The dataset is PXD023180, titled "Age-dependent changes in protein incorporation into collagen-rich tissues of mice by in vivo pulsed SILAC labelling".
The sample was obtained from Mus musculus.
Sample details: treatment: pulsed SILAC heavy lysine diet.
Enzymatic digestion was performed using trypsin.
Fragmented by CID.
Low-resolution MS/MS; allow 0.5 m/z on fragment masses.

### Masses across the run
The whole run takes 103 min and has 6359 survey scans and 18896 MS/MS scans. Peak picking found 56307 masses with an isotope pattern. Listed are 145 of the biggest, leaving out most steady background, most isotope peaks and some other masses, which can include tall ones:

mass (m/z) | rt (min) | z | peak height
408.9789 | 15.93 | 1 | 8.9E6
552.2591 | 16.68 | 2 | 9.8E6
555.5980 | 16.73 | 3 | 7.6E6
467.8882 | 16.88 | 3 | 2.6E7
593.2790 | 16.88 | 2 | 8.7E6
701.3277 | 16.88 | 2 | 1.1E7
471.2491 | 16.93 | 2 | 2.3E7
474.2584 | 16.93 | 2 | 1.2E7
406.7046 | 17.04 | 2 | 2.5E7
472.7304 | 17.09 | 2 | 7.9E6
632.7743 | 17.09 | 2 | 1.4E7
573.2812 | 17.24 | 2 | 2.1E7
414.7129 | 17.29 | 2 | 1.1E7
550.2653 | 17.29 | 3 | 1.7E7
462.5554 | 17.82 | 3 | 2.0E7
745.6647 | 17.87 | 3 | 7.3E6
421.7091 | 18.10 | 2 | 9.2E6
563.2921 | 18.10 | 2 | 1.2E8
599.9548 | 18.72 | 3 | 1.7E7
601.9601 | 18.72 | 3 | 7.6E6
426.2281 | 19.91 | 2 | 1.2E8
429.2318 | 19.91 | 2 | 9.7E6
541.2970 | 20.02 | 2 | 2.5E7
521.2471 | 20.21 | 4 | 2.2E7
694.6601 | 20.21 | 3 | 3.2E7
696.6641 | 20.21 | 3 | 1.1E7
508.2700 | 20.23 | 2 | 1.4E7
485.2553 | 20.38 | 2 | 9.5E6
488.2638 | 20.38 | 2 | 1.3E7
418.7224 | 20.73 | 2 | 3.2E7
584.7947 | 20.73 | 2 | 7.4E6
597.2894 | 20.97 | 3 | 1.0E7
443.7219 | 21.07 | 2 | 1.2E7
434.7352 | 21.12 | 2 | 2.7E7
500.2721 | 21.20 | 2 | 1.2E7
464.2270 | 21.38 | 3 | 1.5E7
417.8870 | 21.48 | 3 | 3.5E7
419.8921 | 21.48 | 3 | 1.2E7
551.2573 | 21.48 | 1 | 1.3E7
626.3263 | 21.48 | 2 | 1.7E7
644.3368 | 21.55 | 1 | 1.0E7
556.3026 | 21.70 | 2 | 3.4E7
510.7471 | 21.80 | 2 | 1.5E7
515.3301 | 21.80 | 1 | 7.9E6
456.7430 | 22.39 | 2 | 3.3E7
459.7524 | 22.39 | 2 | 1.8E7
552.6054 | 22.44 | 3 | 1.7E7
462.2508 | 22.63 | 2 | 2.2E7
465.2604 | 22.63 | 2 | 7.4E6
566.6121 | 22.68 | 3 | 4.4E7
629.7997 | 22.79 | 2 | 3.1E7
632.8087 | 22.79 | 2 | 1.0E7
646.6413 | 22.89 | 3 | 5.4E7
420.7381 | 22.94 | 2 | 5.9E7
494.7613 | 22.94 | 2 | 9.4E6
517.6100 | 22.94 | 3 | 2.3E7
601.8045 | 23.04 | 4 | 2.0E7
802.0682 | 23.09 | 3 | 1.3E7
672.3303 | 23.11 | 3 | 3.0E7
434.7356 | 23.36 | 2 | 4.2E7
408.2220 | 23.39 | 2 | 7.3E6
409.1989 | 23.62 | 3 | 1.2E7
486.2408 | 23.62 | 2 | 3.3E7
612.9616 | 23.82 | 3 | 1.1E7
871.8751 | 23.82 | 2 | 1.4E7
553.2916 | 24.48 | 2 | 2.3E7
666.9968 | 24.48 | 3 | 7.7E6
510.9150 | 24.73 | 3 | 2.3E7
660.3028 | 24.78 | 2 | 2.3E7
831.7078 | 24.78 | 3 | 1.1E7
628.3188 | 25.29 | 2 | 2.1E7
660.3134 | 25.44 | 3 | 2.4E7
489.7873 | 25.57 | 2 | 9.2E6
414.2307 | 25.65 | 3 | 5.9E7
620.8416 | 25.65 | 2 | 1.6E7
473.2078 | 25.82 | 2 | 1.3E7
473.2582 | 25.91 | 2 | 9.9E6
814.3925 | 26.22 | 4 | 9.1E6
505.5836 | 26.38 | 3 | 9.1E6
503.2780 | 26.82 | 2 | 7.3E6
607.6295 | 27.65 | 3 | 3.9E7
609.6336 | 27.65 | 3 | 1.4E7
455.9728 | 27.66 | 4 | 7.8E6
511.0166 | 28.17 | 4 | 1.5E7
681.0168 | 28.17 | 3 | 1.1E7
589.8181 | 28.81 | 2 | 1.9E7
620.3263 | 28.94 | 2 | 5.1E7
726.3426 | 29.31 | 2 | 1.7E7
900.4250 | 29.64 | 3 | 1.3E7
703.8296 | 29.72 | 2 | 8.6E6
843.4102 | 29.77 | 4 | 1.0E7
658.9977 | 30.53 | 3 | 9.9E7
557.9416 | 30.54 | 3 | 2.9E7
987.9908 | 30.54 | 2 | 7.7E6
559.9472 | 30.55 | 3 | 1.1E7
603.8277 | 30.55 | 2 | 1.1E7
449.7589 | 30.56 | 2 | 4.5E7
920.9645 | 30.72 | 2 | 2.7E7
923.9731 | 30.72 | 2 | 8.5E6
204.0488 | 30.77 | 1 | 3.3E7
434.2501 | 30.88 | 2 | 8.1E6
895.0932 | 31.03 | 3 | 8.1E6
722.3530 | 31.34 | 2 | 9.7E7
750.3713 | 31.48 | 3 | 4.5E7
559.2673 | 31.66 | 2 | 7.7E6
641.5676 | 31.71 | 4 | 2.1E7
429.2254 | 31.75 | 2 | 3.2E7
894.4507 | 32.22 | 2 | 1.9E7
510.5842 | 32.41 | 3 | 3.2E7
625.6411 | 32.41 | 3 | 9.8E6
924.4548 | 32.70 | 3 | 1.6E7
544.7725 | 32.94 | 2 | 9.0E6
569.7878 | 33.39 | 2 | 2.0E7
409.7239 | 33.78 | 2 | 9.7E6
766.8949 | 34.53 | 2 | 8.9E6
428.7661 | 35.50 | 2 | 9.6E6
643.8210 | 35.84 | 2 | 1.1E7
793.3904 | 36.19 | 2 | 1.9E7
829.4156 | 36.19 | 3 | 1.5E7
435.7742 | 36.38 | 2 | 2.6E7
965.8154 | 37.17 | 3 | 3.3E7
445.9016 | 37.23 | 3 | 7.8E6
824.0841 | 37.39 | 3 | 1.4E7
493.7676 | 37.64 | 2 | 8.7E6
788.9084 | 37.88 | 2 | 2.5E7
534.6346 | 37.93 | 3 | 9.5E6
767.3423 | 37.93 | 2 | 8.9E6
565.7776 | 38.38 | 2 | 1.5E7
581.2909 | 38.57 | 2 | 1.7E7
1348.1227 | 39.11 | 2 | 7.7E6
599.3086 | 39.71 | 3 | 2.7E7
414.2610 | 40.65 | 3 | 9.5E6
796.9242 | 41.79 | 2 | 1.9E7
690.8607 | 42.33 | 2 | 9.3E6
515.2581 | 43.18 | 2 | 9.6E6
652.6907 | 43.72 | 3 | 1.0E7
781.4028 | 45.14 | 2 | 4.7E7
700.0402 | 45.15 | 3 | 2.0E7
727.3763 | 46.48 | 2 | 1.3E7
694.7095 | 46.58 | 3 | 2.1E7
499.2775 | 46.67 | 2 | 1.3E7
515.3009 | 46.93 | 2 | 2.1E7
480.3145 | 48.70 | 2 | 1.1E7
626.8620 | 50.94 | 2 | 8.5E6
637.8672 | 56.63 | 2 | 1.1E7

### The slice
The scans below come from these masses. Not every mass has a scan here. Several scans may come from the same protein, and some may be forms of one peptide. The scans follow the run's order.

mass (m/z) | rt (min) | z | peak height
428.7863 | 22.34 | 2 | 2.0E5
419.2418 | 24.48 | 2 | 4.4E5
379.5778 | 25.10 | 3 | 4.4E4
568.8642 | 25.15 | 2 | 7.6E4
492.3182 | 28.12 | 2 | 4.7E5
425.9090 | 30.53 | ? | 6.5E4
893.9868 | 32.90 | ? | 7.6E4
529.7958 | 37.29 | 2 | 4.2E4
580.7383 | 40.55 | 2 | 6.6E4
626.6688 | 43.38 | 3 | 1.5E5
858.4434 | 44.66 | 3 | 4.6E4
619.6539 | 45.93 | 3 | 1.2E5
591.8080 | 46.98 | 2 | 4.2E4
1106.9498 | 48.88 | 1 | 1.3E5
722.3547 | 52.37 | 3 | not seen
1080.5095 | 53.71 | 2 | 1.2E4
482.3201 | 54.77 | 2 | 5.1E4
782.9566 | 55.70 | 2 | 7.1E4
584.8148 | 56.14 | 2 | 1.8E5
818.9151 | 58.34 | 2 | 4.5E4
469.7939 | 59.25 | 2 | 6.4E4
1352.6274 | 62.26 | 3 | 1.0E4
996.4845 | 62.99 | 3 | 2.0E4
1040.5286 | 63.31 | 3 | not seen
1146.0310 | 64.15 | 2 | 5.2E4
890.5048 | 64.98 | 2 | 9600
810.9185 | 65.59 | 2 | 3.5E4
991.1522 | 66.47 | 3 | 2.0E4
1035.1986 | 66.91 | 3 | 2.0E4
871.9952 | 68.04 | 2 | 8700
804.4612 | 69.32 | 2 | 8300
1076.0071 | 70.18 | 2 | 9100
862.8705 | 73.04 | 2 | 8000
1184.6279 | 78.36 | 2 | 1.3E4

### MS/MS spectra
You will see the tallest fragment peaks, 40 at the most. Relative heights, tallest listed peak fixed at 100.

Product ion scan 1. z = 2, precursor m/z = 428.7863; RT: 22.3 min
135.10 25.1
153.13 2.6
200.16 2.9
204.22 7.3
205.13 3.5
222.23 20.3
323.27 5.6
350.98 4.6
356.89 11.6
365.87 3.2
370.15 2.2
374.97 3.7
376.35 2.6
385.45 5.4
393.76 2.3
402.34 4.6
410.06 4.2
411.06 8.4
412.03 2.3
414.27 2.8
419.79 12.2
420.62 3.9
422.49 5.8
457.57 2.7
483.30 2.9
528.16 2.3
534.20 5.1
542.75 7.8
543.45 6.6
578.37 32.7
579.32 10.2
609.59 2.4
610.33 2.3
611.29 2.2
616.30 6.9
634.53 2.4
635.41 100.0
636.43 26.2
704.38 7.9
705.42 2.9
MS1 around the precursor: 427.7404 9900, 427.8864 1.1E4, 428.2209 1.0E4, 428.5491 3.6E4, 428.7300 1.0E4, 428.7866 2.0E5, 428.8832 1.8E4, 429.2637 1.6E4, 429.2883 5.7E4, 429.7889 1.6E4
Peptide candidates: {"SK[+6.0201]GGVVGIK[+6.0201]": "almost certain, 99%"}
Protein: Fructose-bisphosphate aldolase A (Aldoa, P05064)
Annotation: 153.13 (y1) | 323.27 (y3) | 578.37 (y6) | 635.41 (y7) | 222.23 (b2) | 534.20 (b6) | 704.38 (b8) | 135.10 (y1-H2O) | 204.22 (b2-H2O) | 419.79 (prec-H2O++) | 579.32 (y6 isotope) | 636.43 (y7 isotope) | 705.42 (b8 isotope)

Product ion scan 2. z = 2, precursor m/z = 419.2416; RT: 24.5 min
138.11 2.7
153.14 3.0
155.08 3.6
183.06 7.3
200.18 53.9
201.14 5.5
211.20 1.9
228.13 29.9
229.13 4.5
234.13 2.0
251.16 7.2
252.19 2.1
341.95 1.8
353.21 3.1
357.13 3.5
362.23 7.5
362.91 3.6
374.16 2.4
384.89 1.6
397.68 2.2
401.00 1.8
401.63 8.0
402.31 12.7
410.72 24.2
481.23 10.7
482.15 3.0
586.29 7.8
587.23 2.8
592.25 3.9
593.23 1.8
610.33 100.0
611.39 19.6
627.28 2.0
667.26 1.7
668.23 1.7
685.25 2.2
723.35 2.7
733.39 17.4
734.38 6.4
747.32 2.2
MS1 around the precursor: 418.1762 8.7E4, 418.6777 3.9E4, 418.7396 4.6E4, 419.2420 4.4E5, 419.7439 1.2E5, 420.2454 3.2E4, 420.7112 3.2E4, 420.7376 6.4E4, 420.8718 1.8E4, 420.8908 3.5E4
Peptide candidates: {"NLEQTVK[+6.0201]": "almost certain, 99%"}
Protein: Myosin-1 (Myh1, Q5SX40) (or a close relative)
Annotation: 153.14 (y1) | 252.19 (y2) | 353.21 (y3) | 481.23 (y4) | 610.33 (y5) | 723.35 (y6) | 362.23 (y6++) | 228.13 (b2) | 357.13 (b3) | 586.29 (b5) | 685.25 (b6) | 234.13 (y2-H2O) | 592.25 (y5-H2O) | 200.18 (a2) | 482.15 (y4 isotope) | 587.23 (b5 isotope) | 611.39 (y5 isotope)

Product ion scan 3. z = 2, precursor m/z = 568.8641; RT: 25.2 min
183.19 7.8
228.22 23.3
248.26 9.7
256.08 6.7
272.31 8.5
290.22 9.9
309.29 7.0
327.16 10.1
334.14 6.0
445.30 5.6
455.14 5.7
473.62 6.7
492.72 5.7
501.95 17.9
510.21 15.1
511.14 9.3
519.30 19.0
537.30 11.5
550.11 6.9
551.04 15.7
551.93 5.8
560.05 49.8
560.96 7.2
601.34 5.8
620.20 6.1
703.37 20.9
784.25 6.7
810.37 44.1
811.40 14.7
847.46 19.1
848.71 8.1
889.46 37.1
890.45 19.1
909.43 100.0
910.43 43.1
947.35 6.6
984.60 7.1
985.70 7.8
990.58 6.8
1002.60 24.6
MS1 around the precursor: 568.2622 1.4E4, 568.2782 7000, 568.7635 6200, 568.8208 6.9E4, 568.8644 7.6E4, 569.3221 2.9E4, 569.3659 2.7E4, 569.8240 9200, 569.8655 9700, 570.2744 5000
Peptide candidates: {"K[+6.0201]LSVSQVVHK[+6.0201]": "almost certain, 99%"}
Protein: Serine (or cysteine) peptidase inhibitor, clade A, member 3K (Serpina3k, A0A0R4J0I1)
Annotation: 290.22 (y2) | 703.37 (y6) | 889.46 (y8) | 445.30 (y8++) | 1002.60 (y9) | 501.95 (y9++) | 248.26 (b2) | 847.46 (b8) | 985.70 (y9-NH3) | 560.05 (prec-H2O++) | 890.45 (y8 isotope)

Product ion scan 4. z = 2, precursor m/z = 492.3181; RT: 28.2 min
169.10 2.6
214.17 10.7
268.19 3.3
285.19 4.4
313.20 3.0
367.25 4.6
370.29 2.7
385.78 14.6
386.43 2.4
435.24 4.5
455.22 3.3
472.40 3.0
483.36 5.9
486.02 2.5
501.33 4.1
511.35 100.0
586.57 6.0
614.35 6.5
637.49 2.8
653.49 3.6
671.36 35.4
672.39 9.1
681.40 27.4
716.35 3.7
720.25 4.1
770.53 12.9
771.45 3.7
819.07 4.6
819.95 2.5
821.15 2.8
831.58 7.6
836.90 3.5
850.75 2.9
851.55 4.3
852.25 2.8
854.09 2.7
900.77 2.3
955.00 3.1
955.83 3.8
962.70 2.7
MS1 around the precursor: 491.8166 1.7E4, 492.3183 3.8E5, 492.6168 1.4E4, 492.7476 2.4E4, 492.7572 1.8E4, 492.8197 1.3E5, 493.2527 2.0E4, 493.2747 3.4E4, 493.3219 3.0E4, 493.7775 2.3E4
Peptide candidates: {"GGVVGIK[+6.0201]VDK[+6.0201]": "almost certain, 99%"}
Protein: Fructose-bisphosphate aldolase A (Aldoa, P05064)
Annotation: 268.19 (y2) | 367.25 (y3) | 501.33 (y4) | 614.35 (y5) | 671.36 (y6) | 770.53 (y7) | 385.78 (y7++) | 214.17 (b3) | 313.20 (b4) | 370.29 (b5) | 716.35 (b8) | 831.58 (b9) | 653.49 (y6-H2O) | 851.55 (y8-H2O) | 285.19 (a4) | 672.39 (y6 isotope) | 771.45 (y7 isotope)

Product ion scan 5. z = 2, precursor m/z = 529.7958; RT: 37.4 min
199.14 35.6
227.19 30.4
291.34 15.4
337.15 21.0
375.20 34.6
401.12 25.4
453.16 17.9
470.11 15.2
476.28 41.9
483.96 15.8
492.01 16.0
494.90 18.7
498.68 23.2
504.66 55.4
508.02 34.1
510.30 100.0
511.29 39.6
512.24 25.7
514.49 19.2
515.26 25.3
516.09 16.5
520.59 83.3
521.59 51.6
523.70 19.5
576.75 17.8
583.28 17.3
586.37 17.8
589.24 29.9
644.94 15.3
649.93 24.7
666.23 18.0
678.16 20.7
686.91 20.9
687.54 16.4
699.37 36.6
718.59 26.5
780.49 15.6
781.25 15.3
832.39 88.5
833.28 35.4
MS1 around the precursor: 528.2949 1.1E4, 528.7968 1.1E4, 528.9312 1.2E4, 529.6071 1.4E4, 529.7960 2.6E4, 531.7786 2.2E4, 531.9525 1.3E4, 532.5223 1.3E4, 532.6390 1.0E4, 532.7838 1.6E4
Peptide candidates: {"LINELTAQ[+0.9840]R": "almost certain, 98%"}
Protein: Myosin-1 (Myh1, Q5SX40) (or a close relative)
Annotation: 375.20 (y3) | 476.28 (y4) | 589.24 (y5) | 832.39 (y7) | 227.19 (b2) | 583.28 (b5) | 453.16 (b4-NH3) | 199.14 (a2) | 520.59 (prec-H2O++) | 833.28 (y7 isotope)

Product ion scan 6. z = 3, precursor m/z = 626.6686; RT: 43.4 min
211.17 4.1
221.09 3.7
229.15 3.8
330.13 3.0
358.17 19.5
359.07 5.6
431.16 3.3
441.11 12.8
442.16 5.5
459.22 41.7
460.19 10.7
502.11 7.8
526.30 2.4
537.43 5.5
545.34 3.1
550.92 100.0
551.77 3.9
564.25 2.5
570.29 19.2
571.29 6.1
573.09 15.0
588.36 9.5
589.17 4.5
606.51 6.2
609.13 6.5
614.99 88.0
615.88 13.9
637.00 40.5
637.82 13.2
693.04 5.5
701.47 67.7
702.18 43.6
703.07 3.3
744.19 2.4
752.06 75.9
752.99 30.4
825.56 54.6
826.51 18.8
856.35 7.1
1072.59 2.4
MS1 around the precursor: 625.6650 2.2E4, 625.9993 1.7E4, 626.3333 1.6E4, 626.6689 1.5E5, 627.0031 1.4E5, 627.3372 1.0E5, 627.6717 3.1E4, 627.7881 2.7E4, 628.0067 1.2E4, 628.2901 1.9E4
Peptide candidates: {"EVFTEQADLSGITEAK[+6.0201]K[+6.0201]": "almost certain, 99%"}
Protein: Serine (or cysteine) peptidase inhibitor, clade A, member 3K (Serpina3k, A0A0R4J0I1)
Annotation: 588.36 (y5) | 701.47 (y6) | 537.43 (y10++) | 573.09 (y11++) | 637.00 (y12++) | 752.06 (y14++) | 825.56 (y15++) | 550.92 (y15+++) | 229.15 (b2) | 606.51 (b5) | 570.29 (y5-H2O) | 211.17 (b2-H2O) | 459.22 (b4-H2O) | 358.17 (y3 or b3-H2O) | 460.19 (b4-H2O isotope) | 589.17 (y5 isotope)

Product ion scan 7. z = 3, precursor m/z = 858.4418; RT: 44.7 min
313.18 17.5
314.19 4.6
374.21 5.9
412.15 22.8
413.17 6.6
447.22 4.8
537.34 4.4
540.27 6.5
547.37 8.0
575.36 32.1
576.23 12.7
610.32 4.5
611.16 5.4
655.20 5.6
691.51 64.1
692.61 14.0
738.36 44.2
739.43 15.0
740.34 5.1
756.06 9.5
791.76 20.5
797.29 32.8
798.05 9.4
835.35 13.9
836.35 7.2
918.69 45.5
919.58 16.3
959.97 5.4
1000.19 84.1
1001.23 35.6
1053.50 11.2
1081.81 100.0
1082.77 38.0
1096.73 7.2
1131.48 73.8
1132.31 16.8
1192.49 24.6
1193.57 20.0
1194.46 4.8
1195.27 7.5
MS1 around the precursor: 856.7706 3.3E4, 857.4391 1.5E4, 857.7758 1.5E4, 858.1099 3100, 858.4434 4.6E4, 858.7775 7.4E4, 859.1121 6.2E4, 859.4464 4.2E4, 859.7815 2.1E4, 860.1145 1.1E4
Peptide candidates: {"AIQVYYNPDQPPK[+6.0201]PGMIDSATQK[+6.0201]": "highly likely, 90%"}
Protein: Fibrinogen gamma chain (Fgg, Q8VCM7)
Annotation: 540.27 (y5) | 655.20 (y6) | 1053.50 (y10) | 691.51 (y13++) | 918.69 (y17++) | 1000.19 (y18++) | 1081.81 (y19++) | 1131.48 (y20++) | 1195.27 (y21++) | 797.29 (y21+++) | 313.18 (b3) | 412.15 (b4) | 575.36 (b5) | 738.36 (b6) | 1192.49 (b10) | 959.97 (b17++) | 1096.73 (b20++) | 835.35 (b7-NH3) | 547.37 (a5) | 413.17 (b4 isotope) | 576.23 (b5 isotope) | 739.43 (b6 isotope) | 836.35 (b7-NH3 isotope) | 1193.57 (b10 isotope)

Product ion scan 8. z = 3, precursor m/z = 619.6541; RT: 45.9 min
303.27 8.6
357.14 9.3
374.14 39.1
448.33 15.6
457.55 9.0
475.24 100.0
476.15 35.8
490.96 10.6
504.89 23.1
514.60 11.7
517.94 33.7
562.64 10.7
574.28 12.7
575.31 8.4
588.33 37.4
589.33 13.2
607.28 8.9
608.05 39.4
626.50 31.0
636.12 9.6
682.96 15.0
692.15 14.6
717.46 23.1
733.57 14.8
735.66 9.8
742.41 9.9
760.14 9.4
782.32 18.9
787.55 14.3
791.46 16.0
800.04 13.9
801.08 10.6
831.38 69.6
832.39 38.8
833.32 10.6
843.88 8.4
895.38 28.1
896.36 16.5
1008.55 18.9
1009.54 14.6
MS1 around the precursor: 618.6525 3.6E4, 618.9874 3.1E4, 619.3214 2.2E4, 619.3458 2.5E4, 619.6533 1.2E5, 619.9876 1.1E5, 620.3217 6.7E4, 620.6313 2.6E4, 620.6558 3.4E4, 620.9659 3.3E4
Peptide candidates: {"EEEQQRLINELTAQR": "almost certain, 99%"}
Protein: Myosin-1 (Myh1, Q5SX40) (or a close relative)
Annotation: 303.27 (y2) | 374.14 (y3) | 475.24 (y4) | 588.33 (y5) | 717.46 (y6) | 831.38 (y7) | 607.28 (y10++) | 735.66 (y12++) | 800.04 (y13++) | 692.15 (b11++) | 742.41 (b12++) | 357.14 (y3-NH3) | 782.32 (b6-H2O) | 895.38 (b7-H2O) | 504.89 (b8-H2O++) | 626.50 (b10-H2O++) | 682.96 (b11-H2O++) | 733.57 (b12-H2O++) | 448.33 (b7-H2O++ or y11+++) | 476.15 (y4 isotope) | 589.33 (y5 isotope) | 832.39 (y7 isotope) | 896.36 (b7-H2O isotope)

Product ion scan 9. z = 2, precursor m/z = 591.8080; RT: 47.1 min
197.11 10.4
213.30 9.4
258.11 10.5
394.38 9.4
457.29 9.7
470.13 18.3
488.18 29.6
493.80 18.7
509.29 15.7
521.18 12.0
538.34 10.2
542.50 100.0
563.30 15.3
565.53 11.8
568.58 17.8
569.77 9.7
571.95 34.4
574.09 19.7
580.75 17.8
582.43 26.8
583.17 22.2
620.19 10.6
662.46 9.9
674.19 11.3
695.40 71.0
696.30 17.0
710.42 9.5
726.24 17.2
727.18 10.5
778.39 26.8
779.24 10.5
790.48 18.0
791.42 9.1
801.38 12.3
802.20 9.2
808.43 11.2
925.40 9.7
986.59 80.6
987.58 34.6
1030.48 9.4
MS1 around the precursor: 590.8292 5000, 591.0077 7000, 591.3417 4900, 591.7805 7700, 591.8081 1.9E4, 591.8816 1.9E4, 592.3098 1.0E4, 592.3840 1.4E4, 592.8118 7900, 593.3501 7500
Peptide candidates: {"SADTLWDIQK[+6.0201]": "almost certain, 99%"}
Protein: L-lactate dehydrogenase B chain (Ldhb, P16125)
Annotation: 394.38 (y3) | 509.29 (y4) | 695.40 (y5) | 808.43 (y6) | 488.18 (b5) | 674.19 (b6) | 1030.48 (b9) | 470.13 (b5-H2O) | 696.30 (y5 isotope)

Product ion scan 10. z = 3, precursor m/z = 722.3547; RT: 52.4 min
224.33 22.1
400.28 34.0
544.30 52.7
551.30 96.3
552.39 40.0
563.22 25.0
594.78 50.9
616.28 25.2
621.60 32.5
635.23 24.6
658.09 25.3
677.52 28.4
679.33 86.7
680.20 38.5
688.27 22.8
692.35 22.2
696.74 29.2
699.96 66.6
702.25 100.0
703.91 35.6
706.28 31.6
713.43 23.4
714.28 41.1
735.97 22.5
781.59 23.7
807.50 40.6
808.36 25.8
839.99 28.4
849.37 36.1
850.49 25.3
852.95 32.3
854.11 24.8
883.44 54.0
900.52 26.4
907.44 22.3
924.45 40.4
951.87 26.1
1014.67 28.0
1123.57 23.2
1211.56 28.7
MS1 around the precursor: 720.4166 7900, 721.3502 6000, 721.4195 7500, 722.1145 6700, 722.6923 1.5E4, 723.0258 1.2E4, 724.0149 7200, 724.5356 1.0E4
Peptide candidates: {"ALYQTEAFTADFQQPTEAK[+6.0201]": "highly likely, 90%"}
Protein: Serine (or cysteine) peptidase inhibitor, clade A, member 3K (Serpina3k, A0A0R4J0I1)
Annotation: 224.33 (y2) | 551.30 (y5) | 679.33 (y6) | 807.50 (y7) | 621.60 (y11++) | 706.28 (b6) | 924.45 (b8) | 1211.56 (b11) | 1123.57 (y10-NH3) | 900.52 (y16-H2O++) | 688.27 (b6-H2O) | 552.39 (y5 isotope) | 680.20 (y6 isotope) | 808.36 (y7 isotope)

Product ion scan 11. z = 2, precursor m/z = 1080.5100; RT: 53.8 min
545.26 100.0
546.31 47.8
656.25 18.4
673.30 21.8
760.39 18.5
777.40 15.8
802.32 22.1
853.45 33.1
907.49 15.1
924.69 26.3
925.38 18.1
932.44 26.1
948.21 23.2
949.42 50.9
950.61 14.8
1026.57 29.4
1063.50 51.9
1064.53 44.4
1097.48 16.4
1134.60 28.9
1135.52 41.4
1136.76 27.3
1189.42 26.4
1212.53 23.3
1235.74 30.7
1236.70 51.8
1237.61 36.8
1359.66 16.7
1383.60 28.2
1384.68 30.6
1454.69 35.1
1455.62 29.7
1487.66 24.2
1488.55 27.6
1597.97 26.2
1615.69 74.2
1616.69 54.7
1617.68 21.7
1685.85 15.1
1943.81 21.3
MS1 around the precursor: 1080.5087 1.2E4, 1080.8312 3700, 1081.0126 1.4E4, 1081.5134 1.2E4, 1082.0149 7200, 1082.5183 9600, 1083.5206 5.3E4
Peptide candidates: {"ALYQTEAFTADFQ[+0.9840]QPTEAK": "about even, 40%", "something unlisted": "about even, 60%"}
Protein: Serine (or cysteine) peptidase inhibitor, clade A, member 3K (Serpina3k, A0A0R4J0I1), if the peptide is right
Annotation: 545.26 (y5) | 673.30 (y6) | 802.32 (y7) | 949.42 (y8) | 1135.52 (y10) | 1236.70 (y11) | 1383.60 (y12) | 1454.69 (y13) | 777.40 (b7) | 1487.66 (b13) | 1615.69 (b14) | 656.25 (y6-NH3) | 932.44 (y8-NH3) | 760.39 (b7-NH3) | 907.49 (b8-NH3) | 546.31 (y5 isotope) | 950.61 (y8 isotope) | 1237.61 (y11 isotope) | 1384.68 (y12 isotope) | 1455.62 (y13 isotope) | 1488.55 (b13 isotope) | 1616.69 (b14 isotope)

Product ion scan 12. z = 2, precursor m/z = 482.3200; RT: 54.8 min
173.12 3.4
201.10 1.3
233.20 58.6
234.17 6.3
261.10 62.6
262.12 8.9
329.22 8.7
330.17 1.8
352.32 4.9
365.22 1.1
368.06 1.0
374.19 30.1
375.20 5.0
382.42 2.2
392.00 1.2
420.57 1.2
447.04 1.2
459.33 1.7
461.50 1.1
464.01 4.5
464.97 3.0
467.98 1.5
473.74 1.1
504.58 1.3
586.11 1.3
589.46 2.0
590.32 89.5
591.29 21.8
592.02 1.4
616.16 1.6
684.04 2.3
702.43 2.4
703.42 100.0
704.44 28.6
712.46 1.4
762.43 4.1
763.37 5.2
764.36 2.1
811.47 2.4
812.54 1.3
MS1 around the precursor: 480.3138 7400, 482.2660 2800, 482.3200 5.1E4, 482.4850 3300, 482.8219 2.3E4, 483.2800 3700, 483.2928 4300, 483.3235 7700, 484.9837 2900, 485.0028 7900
Peptide candidates: {"FIIPQIVK[+6.0201]": "almost certain, 99%"}
Protein: L-lactate dehydrogenase B chain (Ldhb, P16125)
Annotation: 365.22 (y3) | 590.32 (y5) | 703.42 (y6) | 352.32 (y6++) | 261.10 (b2) | 374.19 (b3) | 811.47 (b7) | 233.20 (a2) | 375.20 (b3 isotope) | 591.29 (y5 isotope) | 704.44 (y6 isotope) | 812.54 (b7 isotope)

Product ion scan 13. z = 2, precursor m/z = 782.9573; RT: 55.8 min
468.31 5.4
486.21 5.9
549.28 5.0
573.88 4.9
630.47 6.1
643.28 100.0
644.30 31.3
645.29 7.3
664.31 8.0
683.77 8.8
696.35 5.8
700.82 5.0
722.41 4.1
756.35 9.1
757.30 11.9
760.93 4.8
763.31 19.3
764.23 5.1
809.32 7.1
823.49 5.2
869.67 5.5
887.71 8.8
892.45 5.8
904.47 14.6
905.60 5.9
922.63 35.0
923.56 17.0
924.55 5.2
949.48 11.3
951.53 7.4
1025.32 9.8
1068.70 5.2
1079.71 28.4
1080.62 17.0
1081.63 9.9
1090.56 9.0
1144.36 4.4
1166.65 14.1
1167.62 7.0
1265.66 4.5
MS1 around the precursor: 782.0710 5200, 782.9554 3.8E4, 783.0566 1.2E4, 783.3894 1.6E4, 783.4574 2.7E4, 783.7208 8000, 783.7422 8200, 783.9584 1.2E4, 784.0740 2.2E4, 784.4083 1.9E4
Peptide candidates: {"SIVVSPILIPENQR": "highly likely, 90%"}
Protein: Cadherin-13 (Cdh13, Q9WTR5)
Annotation: 643.28 (y5) | 756.35 (y6) | 1079.71 (y9) | 1166.65 (y10) | 1265.66 (y11) | 486.21 (b5) | 696.35 (b7) | 809.32 (b8) | 922.63 (b9) | 468.31 (b5-H2O) | 904.47 (b9-H2O) | 644.30 (y5 isotope) | 905.60 (b9-H2O isotope) | 923.56 (b9 isotope) | 1080.62 (y9 isotope) | 1167.62 (y10 isotope)

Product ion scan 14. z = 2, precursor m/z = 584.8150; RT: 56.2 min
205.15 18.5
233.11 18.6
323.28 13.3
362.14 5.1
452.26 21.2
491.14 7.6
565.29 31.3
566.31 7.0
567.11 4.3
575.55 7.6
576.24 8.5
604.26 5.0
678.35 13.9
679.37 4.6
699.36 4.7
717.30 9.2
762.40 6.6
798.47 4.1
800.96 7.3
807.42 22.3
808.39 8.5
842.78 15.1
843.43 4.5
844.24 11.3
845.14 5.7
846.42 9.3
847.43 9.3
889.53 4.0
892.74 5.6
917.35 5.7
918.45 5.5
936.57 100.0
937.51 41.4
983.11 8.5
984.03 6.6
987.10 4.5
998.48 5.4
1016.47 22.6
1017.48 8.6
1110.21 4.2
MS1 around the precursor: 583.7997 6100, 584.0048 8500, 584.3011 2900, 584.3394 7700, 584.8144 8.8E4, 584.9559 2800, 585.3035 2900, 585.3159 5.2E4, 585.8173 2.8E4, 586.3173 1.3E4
Peptide candidates: {"TMEEILEGLK[+6.0201]": "almost certain, 99%"}
Protein: Serine (or cysteine) peptidase inhibitor, clade A, member 3K (Serpina3k, A0A0R4J0I1)
Annotation: 323.28 (y3) | 452.26 (y4) | 565.29 (y5) | 678.35 (y6) | 807.42 (y7) | 936.57 (y8) | 233.11 (b2) | 362.14 (b3) | 491.14 (b4) | 604.26 (b5) | 717.30 (b6) | 846.42 (b7) | 1016.47 (b9) | 699.36 (b6-H2O) | 998.48 (b9-H2O) | 205.15 (a2) | 566.31 (y5 isotope) | 679.37 (y6 isotope) | 808.39 (y7 isotope) | 937.51 (y8 isotope) | 1017.48 (b9 isotope)

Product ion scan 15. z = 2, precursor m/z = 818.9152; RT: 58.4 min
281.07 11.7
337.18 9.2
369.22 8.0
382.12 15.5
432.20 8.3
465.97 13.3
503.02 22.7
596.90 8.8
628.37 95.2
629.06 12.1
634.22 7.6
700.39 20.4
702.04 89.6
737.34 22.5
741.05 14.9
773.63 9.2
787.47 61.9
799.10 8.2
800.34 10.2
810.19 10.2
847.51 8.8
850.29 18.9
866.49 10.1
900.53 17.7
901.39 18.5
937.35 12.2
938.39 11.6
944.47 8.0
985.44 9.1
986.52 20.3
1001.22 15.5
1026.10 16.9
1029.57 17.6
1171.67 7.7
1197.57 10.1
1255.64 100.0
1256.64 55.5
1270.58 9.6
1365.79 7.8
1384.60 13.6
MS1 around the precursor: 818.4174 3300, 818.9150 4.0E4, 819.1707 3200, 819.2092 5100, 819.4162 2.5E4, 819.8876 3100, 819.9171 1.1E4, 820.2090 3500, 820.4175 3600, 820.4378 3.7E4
Peptide candidates: {"SFFPEEISSM[+15.9949]VLTK[+6.0201]": "almost certain, 99%"}
Protein: Heat shock 70 kDa protein 1A (Hspa1a, Q61696) (or a close relative)
Annotation: 700.39 (y6) | 787.47 (y7) | 900.53 (y8) | 1029.57 (y9) | 1255.64 (y11) | 628.37 (y11++) | 702.04 (y12++) | 382.12 (b3) | 737.34 (b6) | 850.29 (b7) | 937.35 (b8) | 1171.67 (b10) | 1270.58 (b11) | 1365.79 (b12-H2O) | 810.19 (prec-H2O++) | 1256.64 (y11 isotope)

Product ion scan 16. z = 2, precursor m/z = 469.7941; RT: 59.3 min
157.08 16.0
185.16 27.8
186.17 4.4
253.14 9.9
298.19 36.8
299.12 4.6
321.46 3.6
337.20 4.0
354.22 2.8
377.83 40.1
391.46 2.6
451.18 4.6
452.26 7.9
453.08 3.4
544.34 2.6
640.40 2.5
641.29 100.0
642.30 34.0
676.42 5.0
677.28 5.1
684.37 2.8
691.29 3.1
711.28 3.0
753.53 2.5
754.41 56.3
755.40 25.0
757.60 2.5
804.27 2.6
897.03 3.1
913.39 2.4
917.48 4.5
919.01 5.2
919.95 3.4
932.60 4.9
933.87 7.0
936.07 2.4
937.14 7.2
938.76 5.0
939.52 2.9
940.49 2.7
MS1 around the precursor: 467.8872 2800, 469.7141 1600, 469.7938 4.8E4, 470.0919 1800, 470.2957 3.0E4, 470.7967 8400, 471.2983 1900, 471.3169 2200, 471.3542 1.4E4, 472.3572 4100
Peptide candidates: {"AILPFFPK[+6.0201]": "about even, 45%", "something unlisted": "about even, 55%"}
Protein: Angiotensin-converting enzyme (Ace, P09470), if the peptide is right
Annotation: 544.34 (y4) | 641.29 (y5) | 754.41 (y6) | 377.83 (y6++) | 185.16 (b2) | 298.19 (b3) | 157.08 (a2) | 642.30 (y5 isotope) | 755.40 (y6 isotope)

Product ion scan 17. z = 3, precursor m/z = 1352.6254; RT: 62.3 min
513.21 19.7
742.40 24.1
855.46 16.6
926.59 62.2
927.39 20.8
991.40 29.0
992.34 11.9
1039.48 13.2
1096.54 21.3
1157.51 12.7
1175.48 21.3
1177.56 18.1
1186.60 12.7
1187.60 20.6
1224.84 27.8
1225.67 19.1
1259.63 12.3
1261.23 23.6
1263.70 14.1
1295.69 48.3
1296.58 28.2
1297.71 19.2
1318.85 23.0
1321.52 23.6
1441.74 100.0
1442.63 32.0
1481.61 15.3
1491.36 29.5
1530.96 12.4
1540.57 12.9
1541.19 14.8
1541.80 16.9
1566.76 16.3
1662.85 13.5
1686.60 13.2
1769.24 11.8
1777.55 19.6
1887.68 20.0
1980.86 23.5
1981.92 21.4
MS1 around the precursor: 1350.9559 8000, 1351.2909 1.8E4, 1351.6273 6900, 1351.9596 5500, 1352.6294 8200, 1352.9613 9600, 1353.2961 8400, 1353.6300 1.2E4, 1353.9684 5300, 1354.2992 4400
Peptide candidates: {"GILGYTEDQVVSC[+57.0215]DFNSNSHSSTFDAGAGIALNDNFVK[+6.0201]": "highly likely, 90%"}
Protein: Glyceraldehyde-3-phosphate dehydrogenase (Gapdh, P16858)
Annotation: 513.21 (y4) | 742.40 (y6) | 855.46 (y7) | 926.59 (y8) | 1039.48 (y9) | 1096.54 (y10) | 1224.84 (y12) | 1295.69 (y13) | 1186.60 (y23++) | 1175.48 (b11) | 1177.56 (y23-H2O++) | 1157.51 (b11-H2O) | 927.39 (y8 isotope) | 1225.67 (y12 isotope) | 1296.58 (y13 isotope)

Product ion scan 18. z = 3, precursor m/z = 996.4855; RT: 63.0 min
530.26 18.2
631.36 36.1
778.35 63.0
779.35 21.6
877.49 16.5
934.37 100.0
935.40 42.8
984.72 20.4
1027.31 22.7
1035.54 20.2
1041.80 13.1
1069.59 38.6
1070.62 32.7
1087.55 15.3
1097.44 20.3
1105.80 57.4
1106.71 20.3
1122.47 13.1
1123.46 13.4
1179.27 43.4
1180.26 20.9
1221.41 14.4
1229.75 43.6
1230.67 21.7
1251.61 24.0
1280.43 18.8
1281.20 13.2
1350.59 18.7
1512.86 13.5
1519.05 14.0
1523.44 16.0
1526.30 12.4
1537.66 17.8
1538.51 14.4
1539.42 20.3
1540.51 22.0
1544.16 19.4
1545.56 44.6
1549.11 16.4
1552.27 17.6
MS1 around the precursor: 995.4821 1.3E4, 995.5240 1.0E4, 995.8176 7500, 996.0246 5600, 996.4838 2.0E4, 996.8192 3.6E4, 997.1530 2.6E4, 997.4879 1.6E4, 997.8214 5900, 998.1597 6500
Peptide candidates: {"DPTNIK[+6.0201]WGEAGAEYVVESTGVFTTM[+15.9949]EK[+6.0201]": "highly likely, 90%"}
Protein: Glyceraldehyde-3-phosphate dehydrogenase (Gapdh, P16858)
Annotation: 530.26 (y4) | 631.36 (y5) | 778.35 (y6) | 877.49 (y7) | 934.37 (y8) | 1035.54 (y9) | 1122.47 (y10) | 1251.61 (y11) | 1350.59 (y12) | 1105.80 (b21++) | 1179.27 (b22++) | 1229.75 (b23++) | 1027.31 (b19++ or y19-NH3++) | 1280.43 (b24++ or y23++) | 779.35 (y6 isotope) | 935.40 (y8 isotope)

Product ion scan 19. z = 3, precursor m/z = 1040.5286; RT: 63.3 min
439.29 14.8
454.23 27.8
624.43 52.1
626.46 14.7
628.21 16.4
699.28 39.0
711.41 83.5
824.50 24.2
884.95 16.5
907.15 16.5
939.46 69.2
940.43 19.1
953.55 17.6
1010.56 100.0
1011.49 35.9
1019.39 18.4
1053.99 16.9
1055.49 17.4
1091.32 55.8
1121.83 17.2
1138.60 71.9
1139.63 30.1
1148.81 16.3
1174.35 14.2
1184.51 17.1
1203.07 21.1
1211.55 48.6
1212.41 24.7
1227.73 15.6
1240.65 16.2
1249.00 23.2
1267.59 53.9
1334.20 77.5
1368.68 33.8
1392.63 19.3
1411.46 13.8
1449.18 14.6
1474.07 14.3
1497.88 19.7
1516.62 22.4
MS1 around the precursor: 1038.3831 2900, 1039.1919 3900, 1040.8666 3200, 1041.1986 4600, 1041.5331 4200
Peptide candidates: {"LEEDVLPEM[+15.9949]GIK[+6.0201]EVFTEQADLSGITEAK[+6.0201]": "more likely than not, 65%", "LEEDVLP[+15.9949]EMGIK[+6.0201]EVFTEQADLSGITEAK[+6.0201]": "less likely, 25%"}
Protein: Serine (or cysteine) peptidase inhibitor, clade A, member 3K (Serpina3k, A0A0R4J0I1)
Annotation under the best match: 454.23 (y4) | 624.43 (y6) | 711.41 (y7) | 824.50 (y8) | 939.46 (y9) | 1010.56 (y10) | 1138.60 (y11) | 1267.59 (y12) | 1368.68 (y13) | 1211.55 (y22++) | 699.28 (b6) | 1055.49 (b18++) | 1091.32 (b19++) | 1148.81 (b20++) | 1249.00 (b22++) | 1449.18 (b26++) | 940.43 (y9 isotope) | 1011.49 (y10 isotope) | 1139.63 (y11 isotope)

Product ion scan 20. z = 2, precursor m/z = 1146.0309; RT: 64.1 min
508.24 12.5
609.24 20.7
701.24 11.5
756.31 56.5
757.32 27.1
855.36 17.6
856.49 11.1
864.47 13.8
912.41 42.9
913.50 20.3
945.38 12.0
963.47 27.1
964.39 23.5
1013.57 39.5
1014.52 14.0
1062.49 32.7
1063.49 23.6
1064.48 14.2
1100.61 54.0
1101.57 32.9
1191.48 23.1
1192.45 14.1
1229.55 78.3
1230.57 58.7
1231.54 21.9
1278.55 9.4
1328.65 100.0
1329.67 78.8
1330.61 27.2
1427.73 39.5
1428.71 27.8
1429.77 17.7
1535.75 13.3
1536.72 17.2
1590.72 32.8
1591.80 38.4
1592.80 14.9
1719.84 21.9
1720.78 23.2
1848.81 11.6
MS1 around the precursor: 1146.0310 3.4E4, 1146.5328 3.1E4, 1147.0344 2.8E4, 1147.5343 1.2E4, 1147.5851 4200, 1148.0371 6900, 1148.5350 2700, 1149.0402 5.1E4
Peptide candidates: {"WGEAGAEYVVESTGVFTTMEK": "almost certain, 99%"}
Protein: Glyceraldehyde-3-phosphate dehydrogenase (Gapdh, P16858)
Annotation: 508.24 (y4) | 609.24 (y5) | 756.31 (y6) | 855.36 (y7) | 912.41 (y8) | 1013.57 (y9) | 1100.61 (y10) | 1229.55 (y11) | 1328.65 (y12) | 1427.73 (y13) | 1590.72 (y14) | 1719.84 (y15) | 701.24 (b7) | 864.47 (b8) | 963.47 (b9) | 1062.49 (b10) | 1191.48 (b11) | 1278.55 (b12) | 1535.75 (b15) | 945.38 (b9-H2O) | 757.32 (y6 isotope) | 856.49 (y7 isotope) | 913.50 (y8 isotope) | 1014.52 (y9 isotope) | 1063.49 (b10 isotope) | 1101.57 (y10 isotope) | 1192.45 (b11 isotope) | 1230.57 (y11 isotope) | 1329.67 (y12 isotope) | 1428.71 (y13 isotope) | 1591.80 (y14 isotope) | 1720.78 (y15 isotope)

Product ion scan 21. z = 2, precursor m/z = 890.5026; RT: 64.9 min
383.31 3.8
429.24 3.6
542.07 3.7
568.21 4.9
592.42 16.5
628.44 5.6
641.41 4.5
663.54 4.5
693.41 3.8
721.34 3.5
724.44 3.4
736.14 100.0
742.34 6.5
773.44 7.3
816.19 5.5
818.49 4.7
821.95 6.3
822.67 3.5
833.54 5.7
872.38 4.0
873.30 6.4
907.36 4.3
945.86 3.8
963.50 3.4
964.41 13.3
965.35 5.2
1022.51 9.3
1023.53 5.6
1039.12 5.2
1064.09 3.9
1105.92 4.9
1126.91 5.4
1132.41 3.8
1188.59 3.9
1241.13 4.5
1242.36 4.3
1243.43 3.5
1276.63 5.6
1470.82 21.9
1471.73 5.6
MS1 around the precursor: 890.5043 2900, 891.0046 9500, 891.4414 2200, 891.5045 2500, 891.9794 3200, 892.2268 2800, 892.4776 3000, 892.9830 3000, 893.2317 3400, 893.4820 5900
Peptide candidates: {"LPVPPLQQSLDYYLK[+6.0201]": "more likely than not, 80%", "something unlisted": "less likely, 20%"}
Protein: Carnitine O-acetyltransferase (Crat, P47934), if the peptide is right
Annotation: 429.24 (y3) | 592.42 (y4) | 907.36 (y7) | 1276.63 (y10) | 1470.82 (y12) | 736.14 (y12++) | 873.30 (b8) | 1188.59 (b11) | 1471.73 (y12 isotope)

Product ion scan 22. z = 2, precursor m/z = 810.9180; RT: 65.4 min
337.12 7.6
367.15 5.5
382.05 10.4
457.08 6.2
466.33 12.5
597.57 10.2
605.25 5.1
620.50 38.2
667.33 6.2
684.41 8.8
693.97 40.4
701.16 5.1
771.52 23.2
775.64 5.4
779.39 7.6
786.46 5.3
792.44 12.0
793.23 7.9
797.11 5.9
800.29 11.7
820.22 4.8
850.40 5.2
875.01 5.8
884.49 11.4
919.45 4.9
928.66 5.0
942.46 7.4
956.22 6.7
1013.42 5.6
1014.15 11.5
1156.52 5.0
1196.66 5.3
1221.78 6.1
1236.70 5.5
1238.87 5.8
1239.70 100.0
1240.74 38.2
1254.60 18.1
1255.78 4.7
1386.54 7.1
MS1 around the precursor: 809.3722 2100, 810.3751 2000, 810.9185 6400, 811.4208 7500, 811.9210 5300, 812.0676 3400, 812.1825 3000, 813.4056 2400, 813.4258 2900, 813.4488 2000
Relative to scan 15, this peptide measures about 15.99 Da lighter. The peaks in common include scan 15's b3 and b7. Moved by the same mass: scan 15's b11 to 1254.60, y6 to 684.41, y7 to 771.52, y8 to 884.49, y11 to 1239.70.
Peptide candidates: {"SFFPEEISSMVLTK[+6.0201]": "almost certain, 99%"}
Protein: Heat shock 70 kDa protein 1A (Hspa1a, Q61696) (or a close relative)
Annotation: 367.15 (y3) | 466.33 (y4) | 597.57 (y5) | 684.41 (y6) | 771.52 (y7) | 884.49 (y8) | 1239.70 (y11) | 620.50 (y11++) | 693.97 (y12++) | 382.05 (b3) | 850.40 (b7) | 1254.60 (b11) | 667.33 (y6-NH3) | 1221.78 (y11-H2O) | 919.45 (b8-H2O) | 1236.70 (b11-H2O) | 1240.74 (y11 isotope) | 1255.78 (b11 isotope)

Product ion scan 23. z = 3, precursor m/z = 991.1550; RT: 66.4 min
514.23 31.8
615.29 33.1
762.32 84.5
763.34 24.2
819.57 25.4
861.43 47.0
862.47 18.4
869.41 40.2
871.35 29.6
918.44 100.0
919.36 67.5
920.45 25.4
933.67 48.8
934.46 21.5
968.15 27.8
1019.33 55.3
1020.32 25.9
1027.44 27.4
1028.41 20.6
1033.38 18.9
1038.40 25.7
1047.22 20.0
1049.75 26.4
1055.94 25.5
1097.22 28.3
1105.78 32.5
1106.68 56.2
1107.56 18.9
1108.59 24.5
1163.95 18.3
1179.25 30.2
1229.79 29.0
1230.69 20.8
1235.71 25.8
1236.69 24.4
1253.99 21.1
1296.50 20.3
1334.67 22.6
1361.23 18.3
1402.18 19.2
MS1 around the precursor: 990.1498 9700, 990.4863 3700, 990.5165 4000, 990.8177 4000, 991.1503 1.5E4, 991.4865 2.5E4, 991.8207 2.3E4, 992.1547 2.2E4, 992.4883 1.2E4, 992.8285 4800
Relative to scan 18, the neutral mass is about 15.99 Da lighter. Shared peaks include scan 18's b21++, b22++ and b23++. Shifted by that mass: scan 18's y4 to 514.23, y5 to 615.29, y6 to 762.32, y10 to 1106.68, y11 to 1235.71.
Peptide candidates: {"DPTNIK[+6.0201]WGEAGAEYVVESTGVFTTMEK[+6.0201]": "highly likely, 90%"}
Protein: Glyceraldehyde-3-phosphate dehydrogenase (Gapdh, P16858)
Annotation: 514.23 (y4) | 615.29 (y5) | 762.32 (y6) | 1106.68 (y10) | 1235.71 (y11) | 1334.67 (y12) | 819.57 (b15++) | 869.41 (b16++) | 933.67 (b17++) | 1105.78 (b21++) | 1179.25 (b22++) | 1229.79 (b23++) | 968.15 (b18-H2O++) | 861.43 (y7 or b7) | 918.44 (y8 or b8) | 1027.44 (y19++ or b19++) | 1047.22 (b20-H2O++ or y20-H2O++) | 1055.94 (y20++ or b20++) | 763.34 (y6 isotope) | 1107.56 (y10 isotope) | 1236.69 (y11 isotope)

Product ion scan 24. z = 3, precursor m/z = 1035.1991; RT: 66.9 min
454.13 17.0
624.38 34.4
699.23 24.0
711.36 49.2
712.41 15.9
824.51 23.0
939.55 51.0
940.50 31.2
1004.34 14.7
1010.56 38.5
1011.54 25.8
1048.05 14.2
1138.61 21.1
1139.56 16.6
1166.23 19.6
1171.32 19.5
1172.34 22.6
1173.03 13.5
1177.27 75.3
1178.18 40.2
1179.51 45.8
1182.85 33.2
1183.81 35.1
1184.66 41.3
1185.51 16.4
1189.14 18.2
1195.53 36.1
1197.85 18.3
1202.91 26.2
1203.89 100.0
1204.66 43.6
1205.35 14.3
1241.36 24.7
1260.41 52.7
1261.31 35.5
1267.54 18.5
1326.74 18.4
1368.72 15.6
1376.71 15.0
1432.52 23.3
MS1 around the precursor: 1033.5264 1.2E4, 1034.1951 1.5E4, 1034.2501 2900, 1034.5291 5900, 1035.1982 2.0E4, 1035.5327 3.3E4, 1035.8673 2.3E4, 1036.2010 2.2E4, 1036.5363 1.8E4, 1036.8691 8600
Peptide candidates: {"LEEDVLPEMGIK[+6.0201]EVFTEQADLSGITEAK[+6.0201]": "highly likely, 90%"}
Protein: Serine (or cysteine) peptidase inhibitor, clade A, member 3K (Serpina3k, A0A0R4J0I1)
Annotation: 454.13 (y4) | 624.38 (y6) | 711.36 (y7) | 824.51 (y8) | 939.55 (y9) | 1010.56 (y10) | 1138.61 (y11) | 1267.54 (y12) | 1368.72 (y13) | 699.23 (b6) | 712.41 (y7 isotope) | 940.50 (y9 isotope) | 1011.54 (y10 isotope) | 1139.56 (y11 isotope)

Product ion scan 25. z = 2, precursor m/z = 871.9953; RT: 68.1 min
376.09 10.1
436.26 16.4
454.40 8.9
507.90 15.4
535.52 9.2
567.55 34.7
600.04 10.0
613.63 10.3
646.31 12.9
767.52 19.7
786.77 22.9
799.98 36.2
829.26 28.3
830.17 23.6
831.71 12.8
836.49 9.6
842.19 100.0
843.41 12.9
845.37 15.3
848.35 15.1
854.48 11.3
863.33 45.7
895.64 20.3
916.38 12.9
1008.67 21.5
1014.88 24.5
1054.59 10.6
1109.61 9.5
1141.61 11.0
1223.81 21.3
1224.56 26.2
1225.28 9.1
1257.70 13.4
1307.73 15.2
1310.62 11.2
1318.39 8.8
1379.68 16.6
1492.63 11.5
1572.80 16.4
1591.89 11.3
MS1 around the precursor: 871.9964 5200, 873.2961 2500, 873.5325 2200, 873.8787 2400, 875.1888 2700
Peptide candidates: {"AVVYSNTIQSIMAIVK[+6.0201]": "almost certain, 99%"}
Protein: Guanine nucleotide-binding protein G(i) subunit alpha-2 (Gnai2, P08752)
Annotation: 436.26 (y4) | 567.55 (y5) | 767.52 (y7) | 895.64 (y8) | 1008.67 (y9) | 1109.61 (y10) | 1223.81 (y11) | 1310.62 (y12) | 836.49 (y15++) | 848.35 (b8) | 1307.73 (b12) | 1572.80 (y14 or b15-H2O) | 863.33 (prec-H2O++)

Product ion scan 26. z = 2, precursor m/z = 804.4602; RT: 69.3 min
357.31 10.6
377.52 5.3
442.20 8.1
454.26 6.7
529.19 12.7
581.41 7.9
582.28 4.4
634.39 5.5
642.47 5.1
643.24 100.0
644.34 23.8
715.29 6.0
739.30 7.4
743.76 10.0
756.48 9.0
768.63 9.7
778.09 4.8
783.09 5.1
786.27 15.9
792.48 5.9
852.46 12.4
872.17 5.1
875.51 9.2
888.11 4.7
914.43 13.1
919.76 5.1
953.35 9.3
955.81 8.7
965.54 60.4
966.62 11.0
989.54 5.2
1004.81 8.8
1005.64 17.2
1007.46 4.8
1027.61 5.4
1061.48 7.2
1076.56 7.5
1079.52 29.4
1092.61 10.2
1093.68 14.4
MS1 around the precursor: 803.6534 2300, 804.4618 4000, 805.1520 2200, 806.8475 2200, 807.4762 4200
Peptide candidates: {"[+43.0058]-SIVVSPILIPENQR": "about even, 40%", "something unlisted": "about even, 60%"}
Protein: Cadherin-13 (Cdh13, Q9WTR5), if the peptide is right
Annotation: 643.24 (y5) | 756.48 (y6) | 1079.52 (y9) | 442.20 (b4) | 529.19 (b5) | 852.46 (b8) | 965.54 (b9) | 1061.48 (y9-H2O) | 644.34 (y5 isotope) | 966.62 (b9 isotope)

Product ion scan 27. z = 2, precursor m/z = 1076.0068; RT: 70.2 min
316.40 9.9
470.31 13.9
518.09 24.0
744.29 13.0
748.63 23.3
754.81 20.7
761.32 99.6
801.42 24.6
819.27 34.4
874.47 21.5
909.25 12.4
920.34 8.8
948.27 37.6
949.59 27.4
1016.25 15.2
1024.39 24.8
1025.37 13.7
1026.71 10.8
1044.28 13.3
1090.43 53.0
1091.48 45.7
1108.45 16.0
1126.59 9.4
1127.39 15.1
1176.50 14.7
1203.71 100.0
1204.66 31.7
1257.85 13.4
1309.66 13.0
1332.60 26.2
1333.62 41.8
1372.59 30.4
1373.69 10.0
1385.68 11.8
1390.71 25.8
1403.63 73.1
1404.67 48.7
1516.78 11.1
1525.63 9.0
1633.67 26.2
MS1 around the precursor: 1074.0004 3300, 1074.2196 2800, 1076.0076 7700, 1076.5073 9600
Peptide candidates: {"TAFDEAIAELDTLNEDSYK[+6.0201]": "almost certain, 99%"}
Protein: 14-3-3 protein theta (Ywhaq, P68254)
Annotation: 316.40 (y2) | 518.09 (y4) | 761.32 (y6) | 874.47 (y7) | 1090.43 (y9) | 1203.71 (y10) | 1332.60 (y11) | 1403.63 (y12) | 1516.78 (y13) | 819.27 (b8) | 948.27 (b9) | 1176.50 (b11) | 1390.71 (b13) | 1633.67 (b15) | 744.29 (y6-NH3) | 1385.68 (y12-H2O) | 801.42 (b8-H2O) | 1372.59 (b13-H2O) | 920.34 (a9) | 1091.48 (y9 isotope) | 1204.66 (y10 isotope) | 1373.69 (b13-H2O isotope) | 1404.67 (y12 isotope)

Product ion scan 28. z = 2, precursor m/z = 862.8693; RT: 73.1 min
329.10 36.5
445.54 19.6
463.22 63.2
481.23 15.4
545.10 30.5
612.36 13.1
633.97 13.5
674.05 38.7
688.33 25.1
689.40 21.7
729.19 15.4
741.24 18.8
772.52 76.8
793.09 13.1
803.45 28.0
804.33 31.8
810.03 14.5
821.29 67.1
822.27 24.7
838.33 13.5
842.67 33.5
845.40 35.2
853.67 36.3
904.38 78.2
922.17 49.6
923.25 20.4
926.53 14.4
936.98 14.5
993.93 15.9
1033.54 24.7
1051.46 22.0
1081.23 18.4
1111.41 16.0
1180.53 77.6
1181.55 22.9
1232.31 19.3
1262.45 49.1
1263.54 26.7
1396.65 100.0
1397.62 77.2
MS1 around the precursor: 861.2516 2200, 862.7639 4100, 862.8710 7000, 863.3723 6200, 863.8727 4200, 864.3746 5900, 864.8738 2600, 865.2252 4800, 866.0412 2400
Peptide candidates: {"ISFDPQDTFESEFY": "almost certain, 99%"}
Protein: Serine (or cysteine) peptidase inhibitor, clade A, member 3K (Serpina3k, A0A0R4J0I1) (or a close relative)
Annotation: 329.10 (y2) | 545.10 (y4) | 674.05 (y5) | 821.29 (y6) | 922.17 (y7) | 1262.45 (y10) | 463.22 (b4) | 688.33 (b6) | 904.38 (b8) | 1051.46 (b9) | 1180.53 (b10) | 1396.65 (b12) | 1033.54 (b9-H2O) | 853.67 (prec-H2O++) | 822.27 (y6 isotope) | 923.25 (y7 isotope) | 1181.55 (b10 isotope) | 1263.54 (y10 isotope) | 1397.62 (b12 isotope)

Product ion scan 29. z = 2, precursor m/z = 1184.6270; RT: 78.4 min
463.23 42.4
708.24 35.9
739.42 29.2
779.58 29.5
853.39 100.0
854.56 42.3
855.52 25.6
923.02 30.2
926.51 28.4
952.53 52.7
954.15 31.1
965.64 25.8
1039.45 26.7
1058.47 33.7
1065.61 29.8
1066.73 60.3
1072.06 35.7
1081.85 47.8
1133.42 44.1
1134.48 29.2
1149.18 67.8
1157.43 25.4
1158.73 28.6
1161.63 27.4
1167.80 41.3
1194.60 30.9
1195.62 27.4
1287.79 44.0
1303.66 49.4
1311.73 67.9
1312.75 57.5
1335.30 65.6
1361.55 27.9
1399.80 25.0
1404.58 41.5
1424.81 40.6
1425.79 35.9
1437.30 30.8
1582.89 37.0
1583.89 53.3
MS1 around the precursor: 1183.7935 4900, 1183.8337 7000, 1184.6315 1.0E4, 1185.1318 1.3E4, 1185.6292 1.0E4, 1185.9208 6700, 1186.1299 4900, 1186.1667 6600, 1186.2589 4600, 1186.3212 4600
Peptide candidates: {"LISELDDGTLM[+15.9949]VLVNYIYFK[+6.0201]": "highly likely, 90%"}
Protein: Serine (or cysteine) peptidase inhibitor, clade A, member 3K (Serpina3k, A0A0R4J0I1)
Annotation: 463.23 (y3) | 739.42 (y5) | 853.39 (y6) | 952.53 (y7) | 1065.61 (y8) | 1311.73 (y10) | 1424.81 (y11) | 1582.89 (y13) | 1303.66 (b12) | 926.51 (b9-H2O) | 1039.45 (b10-H2O) | 854.56 (y6 isotope) | 1312.75 (y10 isotope) | 1425.79 (y11 isotope)

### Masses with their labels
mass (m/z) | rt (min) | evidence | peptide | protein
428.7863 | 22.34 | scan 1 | SK[+6.0201]GGVVGIK[+6.0201] | Aldoa
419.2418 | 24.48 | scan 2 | NLEQTVK[+6.0201] | Myh1 (or a close relative)
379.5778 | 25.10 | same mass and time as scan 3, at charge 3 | K[+6.0201]LSVSQVVHK[+6.0201] | Serpina3k
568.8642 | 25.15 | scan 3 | K[+6.0201]LSVSQVVHK[+6.0201] | Serpina3k
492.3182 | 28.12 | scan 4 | GGVVGIK[+6.0201]VDK[+6.0201] | Aldoa
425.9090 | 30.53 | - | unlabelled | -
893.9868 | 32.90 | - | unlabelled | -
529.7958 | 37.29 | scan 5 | LINELTAQ[+0.9840]R | Myh1 (or a close relative)
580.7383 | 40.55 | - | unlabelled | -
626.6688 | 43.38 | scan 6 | EVFTEQADLSGITEAK[+6.0201]K[+6.0201] | Serpina3k
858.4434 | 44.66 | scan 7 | AIQVYYNPDQPPK[+6.0201]PGMIDSATQK[+6.0201] | Fgg
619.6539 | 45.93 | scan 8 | EEEQQRLINELTAQR | Myh1 (or a close relative)
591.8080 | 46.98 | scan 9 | SADTLWDIQK[+6.0201] | Ldhb
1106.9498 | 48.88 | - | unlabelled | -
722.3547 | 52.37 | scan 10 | ALYQTEAFTADFQQPTEAK[+6.0201] | Serpina3k
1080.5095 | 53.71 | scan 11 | ALYQTEAFTADFQ[+0.9840]QPTEAK (only a guess) | Serpina3k, if the peptide is right
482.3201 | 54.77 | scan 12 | FIIPQIVK[+6.0201] | Ldhb
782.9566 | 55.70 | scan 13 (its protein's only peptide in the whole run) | SIVVSPILIPENQR | Cdh13 (rests on one peptide)
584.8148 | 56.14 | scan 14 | TMEEILEGLK[+6.0201] | Serpina3k
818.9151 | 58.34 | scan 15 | SFFPEEISSM[+15.9949]VLTK[+6.0201] | Hspa1a (or a close relative)
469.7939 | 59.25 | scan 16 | AILPFFPK[+6.0201] (only a guess) | Ace, if the peptide is right
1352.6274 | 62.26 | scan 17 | GILGYTEDQVVSC[+57.0215]DFNSNSHSSTFDAGAGIALNDNFVK[+6.0201] | Gapdh
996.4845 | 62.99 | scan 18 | DPTNIK[+6.0201]WGEAGAEYVVESTGVFTTM[+15.9949]EK[+6.0201] | Gapdh
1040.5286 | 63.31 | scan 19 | LEEDVLPEM[+15.9949]GIK[+6.0201]EVFTEQADLSGITEAK[+6.0201] (site uncertain) | Serpina3k
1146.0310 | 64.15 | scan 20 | WGEAGAEYVVESTGVFTTMEK | Gapdh
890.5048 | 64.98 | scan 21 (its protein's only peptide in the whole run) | LPVPPLQQSLDYYLK[+6.0201] (uncertain) | Crat, if the peptide is right (rests on one peptide)
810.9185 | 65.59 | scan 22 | SFFPEEISSMVLTK[+6.0201] | Hspa1a (or a close relative)
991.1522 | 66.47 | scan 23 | DPTNIK[+6.0201]WGEAGAEYVVESTGVFTTMEK[+6.0201] | Gapdh
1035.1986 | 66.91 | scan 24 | LEEDVLPEMGIK[+6.0201]EVFTEQADLSGITEAK[+6.0201] | Serpina3k
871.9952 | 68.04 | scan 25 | AVVYSNTIQSIMAIVK[+6.0201] | Gnai2
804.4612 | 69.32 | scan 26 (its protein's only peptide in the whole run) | [+43.0058]-SIVVSPILIPENQR (only a guess) | Cdh13, if the peptide is right (rests on one peptide)
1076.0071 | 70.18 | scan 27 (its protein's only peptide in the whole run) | TAFDEAIAELDTLNEDSYK[+6.0201] | Ywhaq (rests on one peptide)
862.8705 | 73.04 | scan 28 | ISFDPQDTFESEFY | Serpina3k (or a close relative)
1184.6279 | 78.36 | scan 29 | LISELDDGTLM[+15.9949]VLVNYIYFK[+6.0201] | Serpina3k

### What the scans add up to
- Scans 1 and 4: 2 peptides of Fructose-bisphosphate aldolase A (Aldoa, P05064). These scans cover residues 100-111 of its 364 residues.
- Scans 2, 5 and 8: 3 peptides of Myosin-1 (Myh1, Q5SX40). These scans cover residues 1270-1284 and 1792-1798 of its 1942 residues. Each could also come from a close relative.
- Scans 3, 6, 10, 14, 19, 24, 28 and 29: 7 peptides of Serine (or cysteine) peptidase inhibitor, clade A, member 3K (Serpina3k, A0A0R4J0I1). These scans cover residues 94-103, 158-176, 194-213, 218-231 and 323-360 of its 418 residues. 1 of the peptides could also come from a close relative. Scan 11 may belong here too.
- Scans 9 and 12: 2 peptides of L-lactate dehydrogenase B chain (Ldhb, P16125). These scans cover residues 120-127 and 320-329 of its 334 residues.
- Scans 17, 18, 20 and 23: 3 peptides of Glyceraldehyde-3-phosphate dehydrogenase (Gapdh, P16858). These scans cover residues 79-105 and 270-307 of its 333 residues.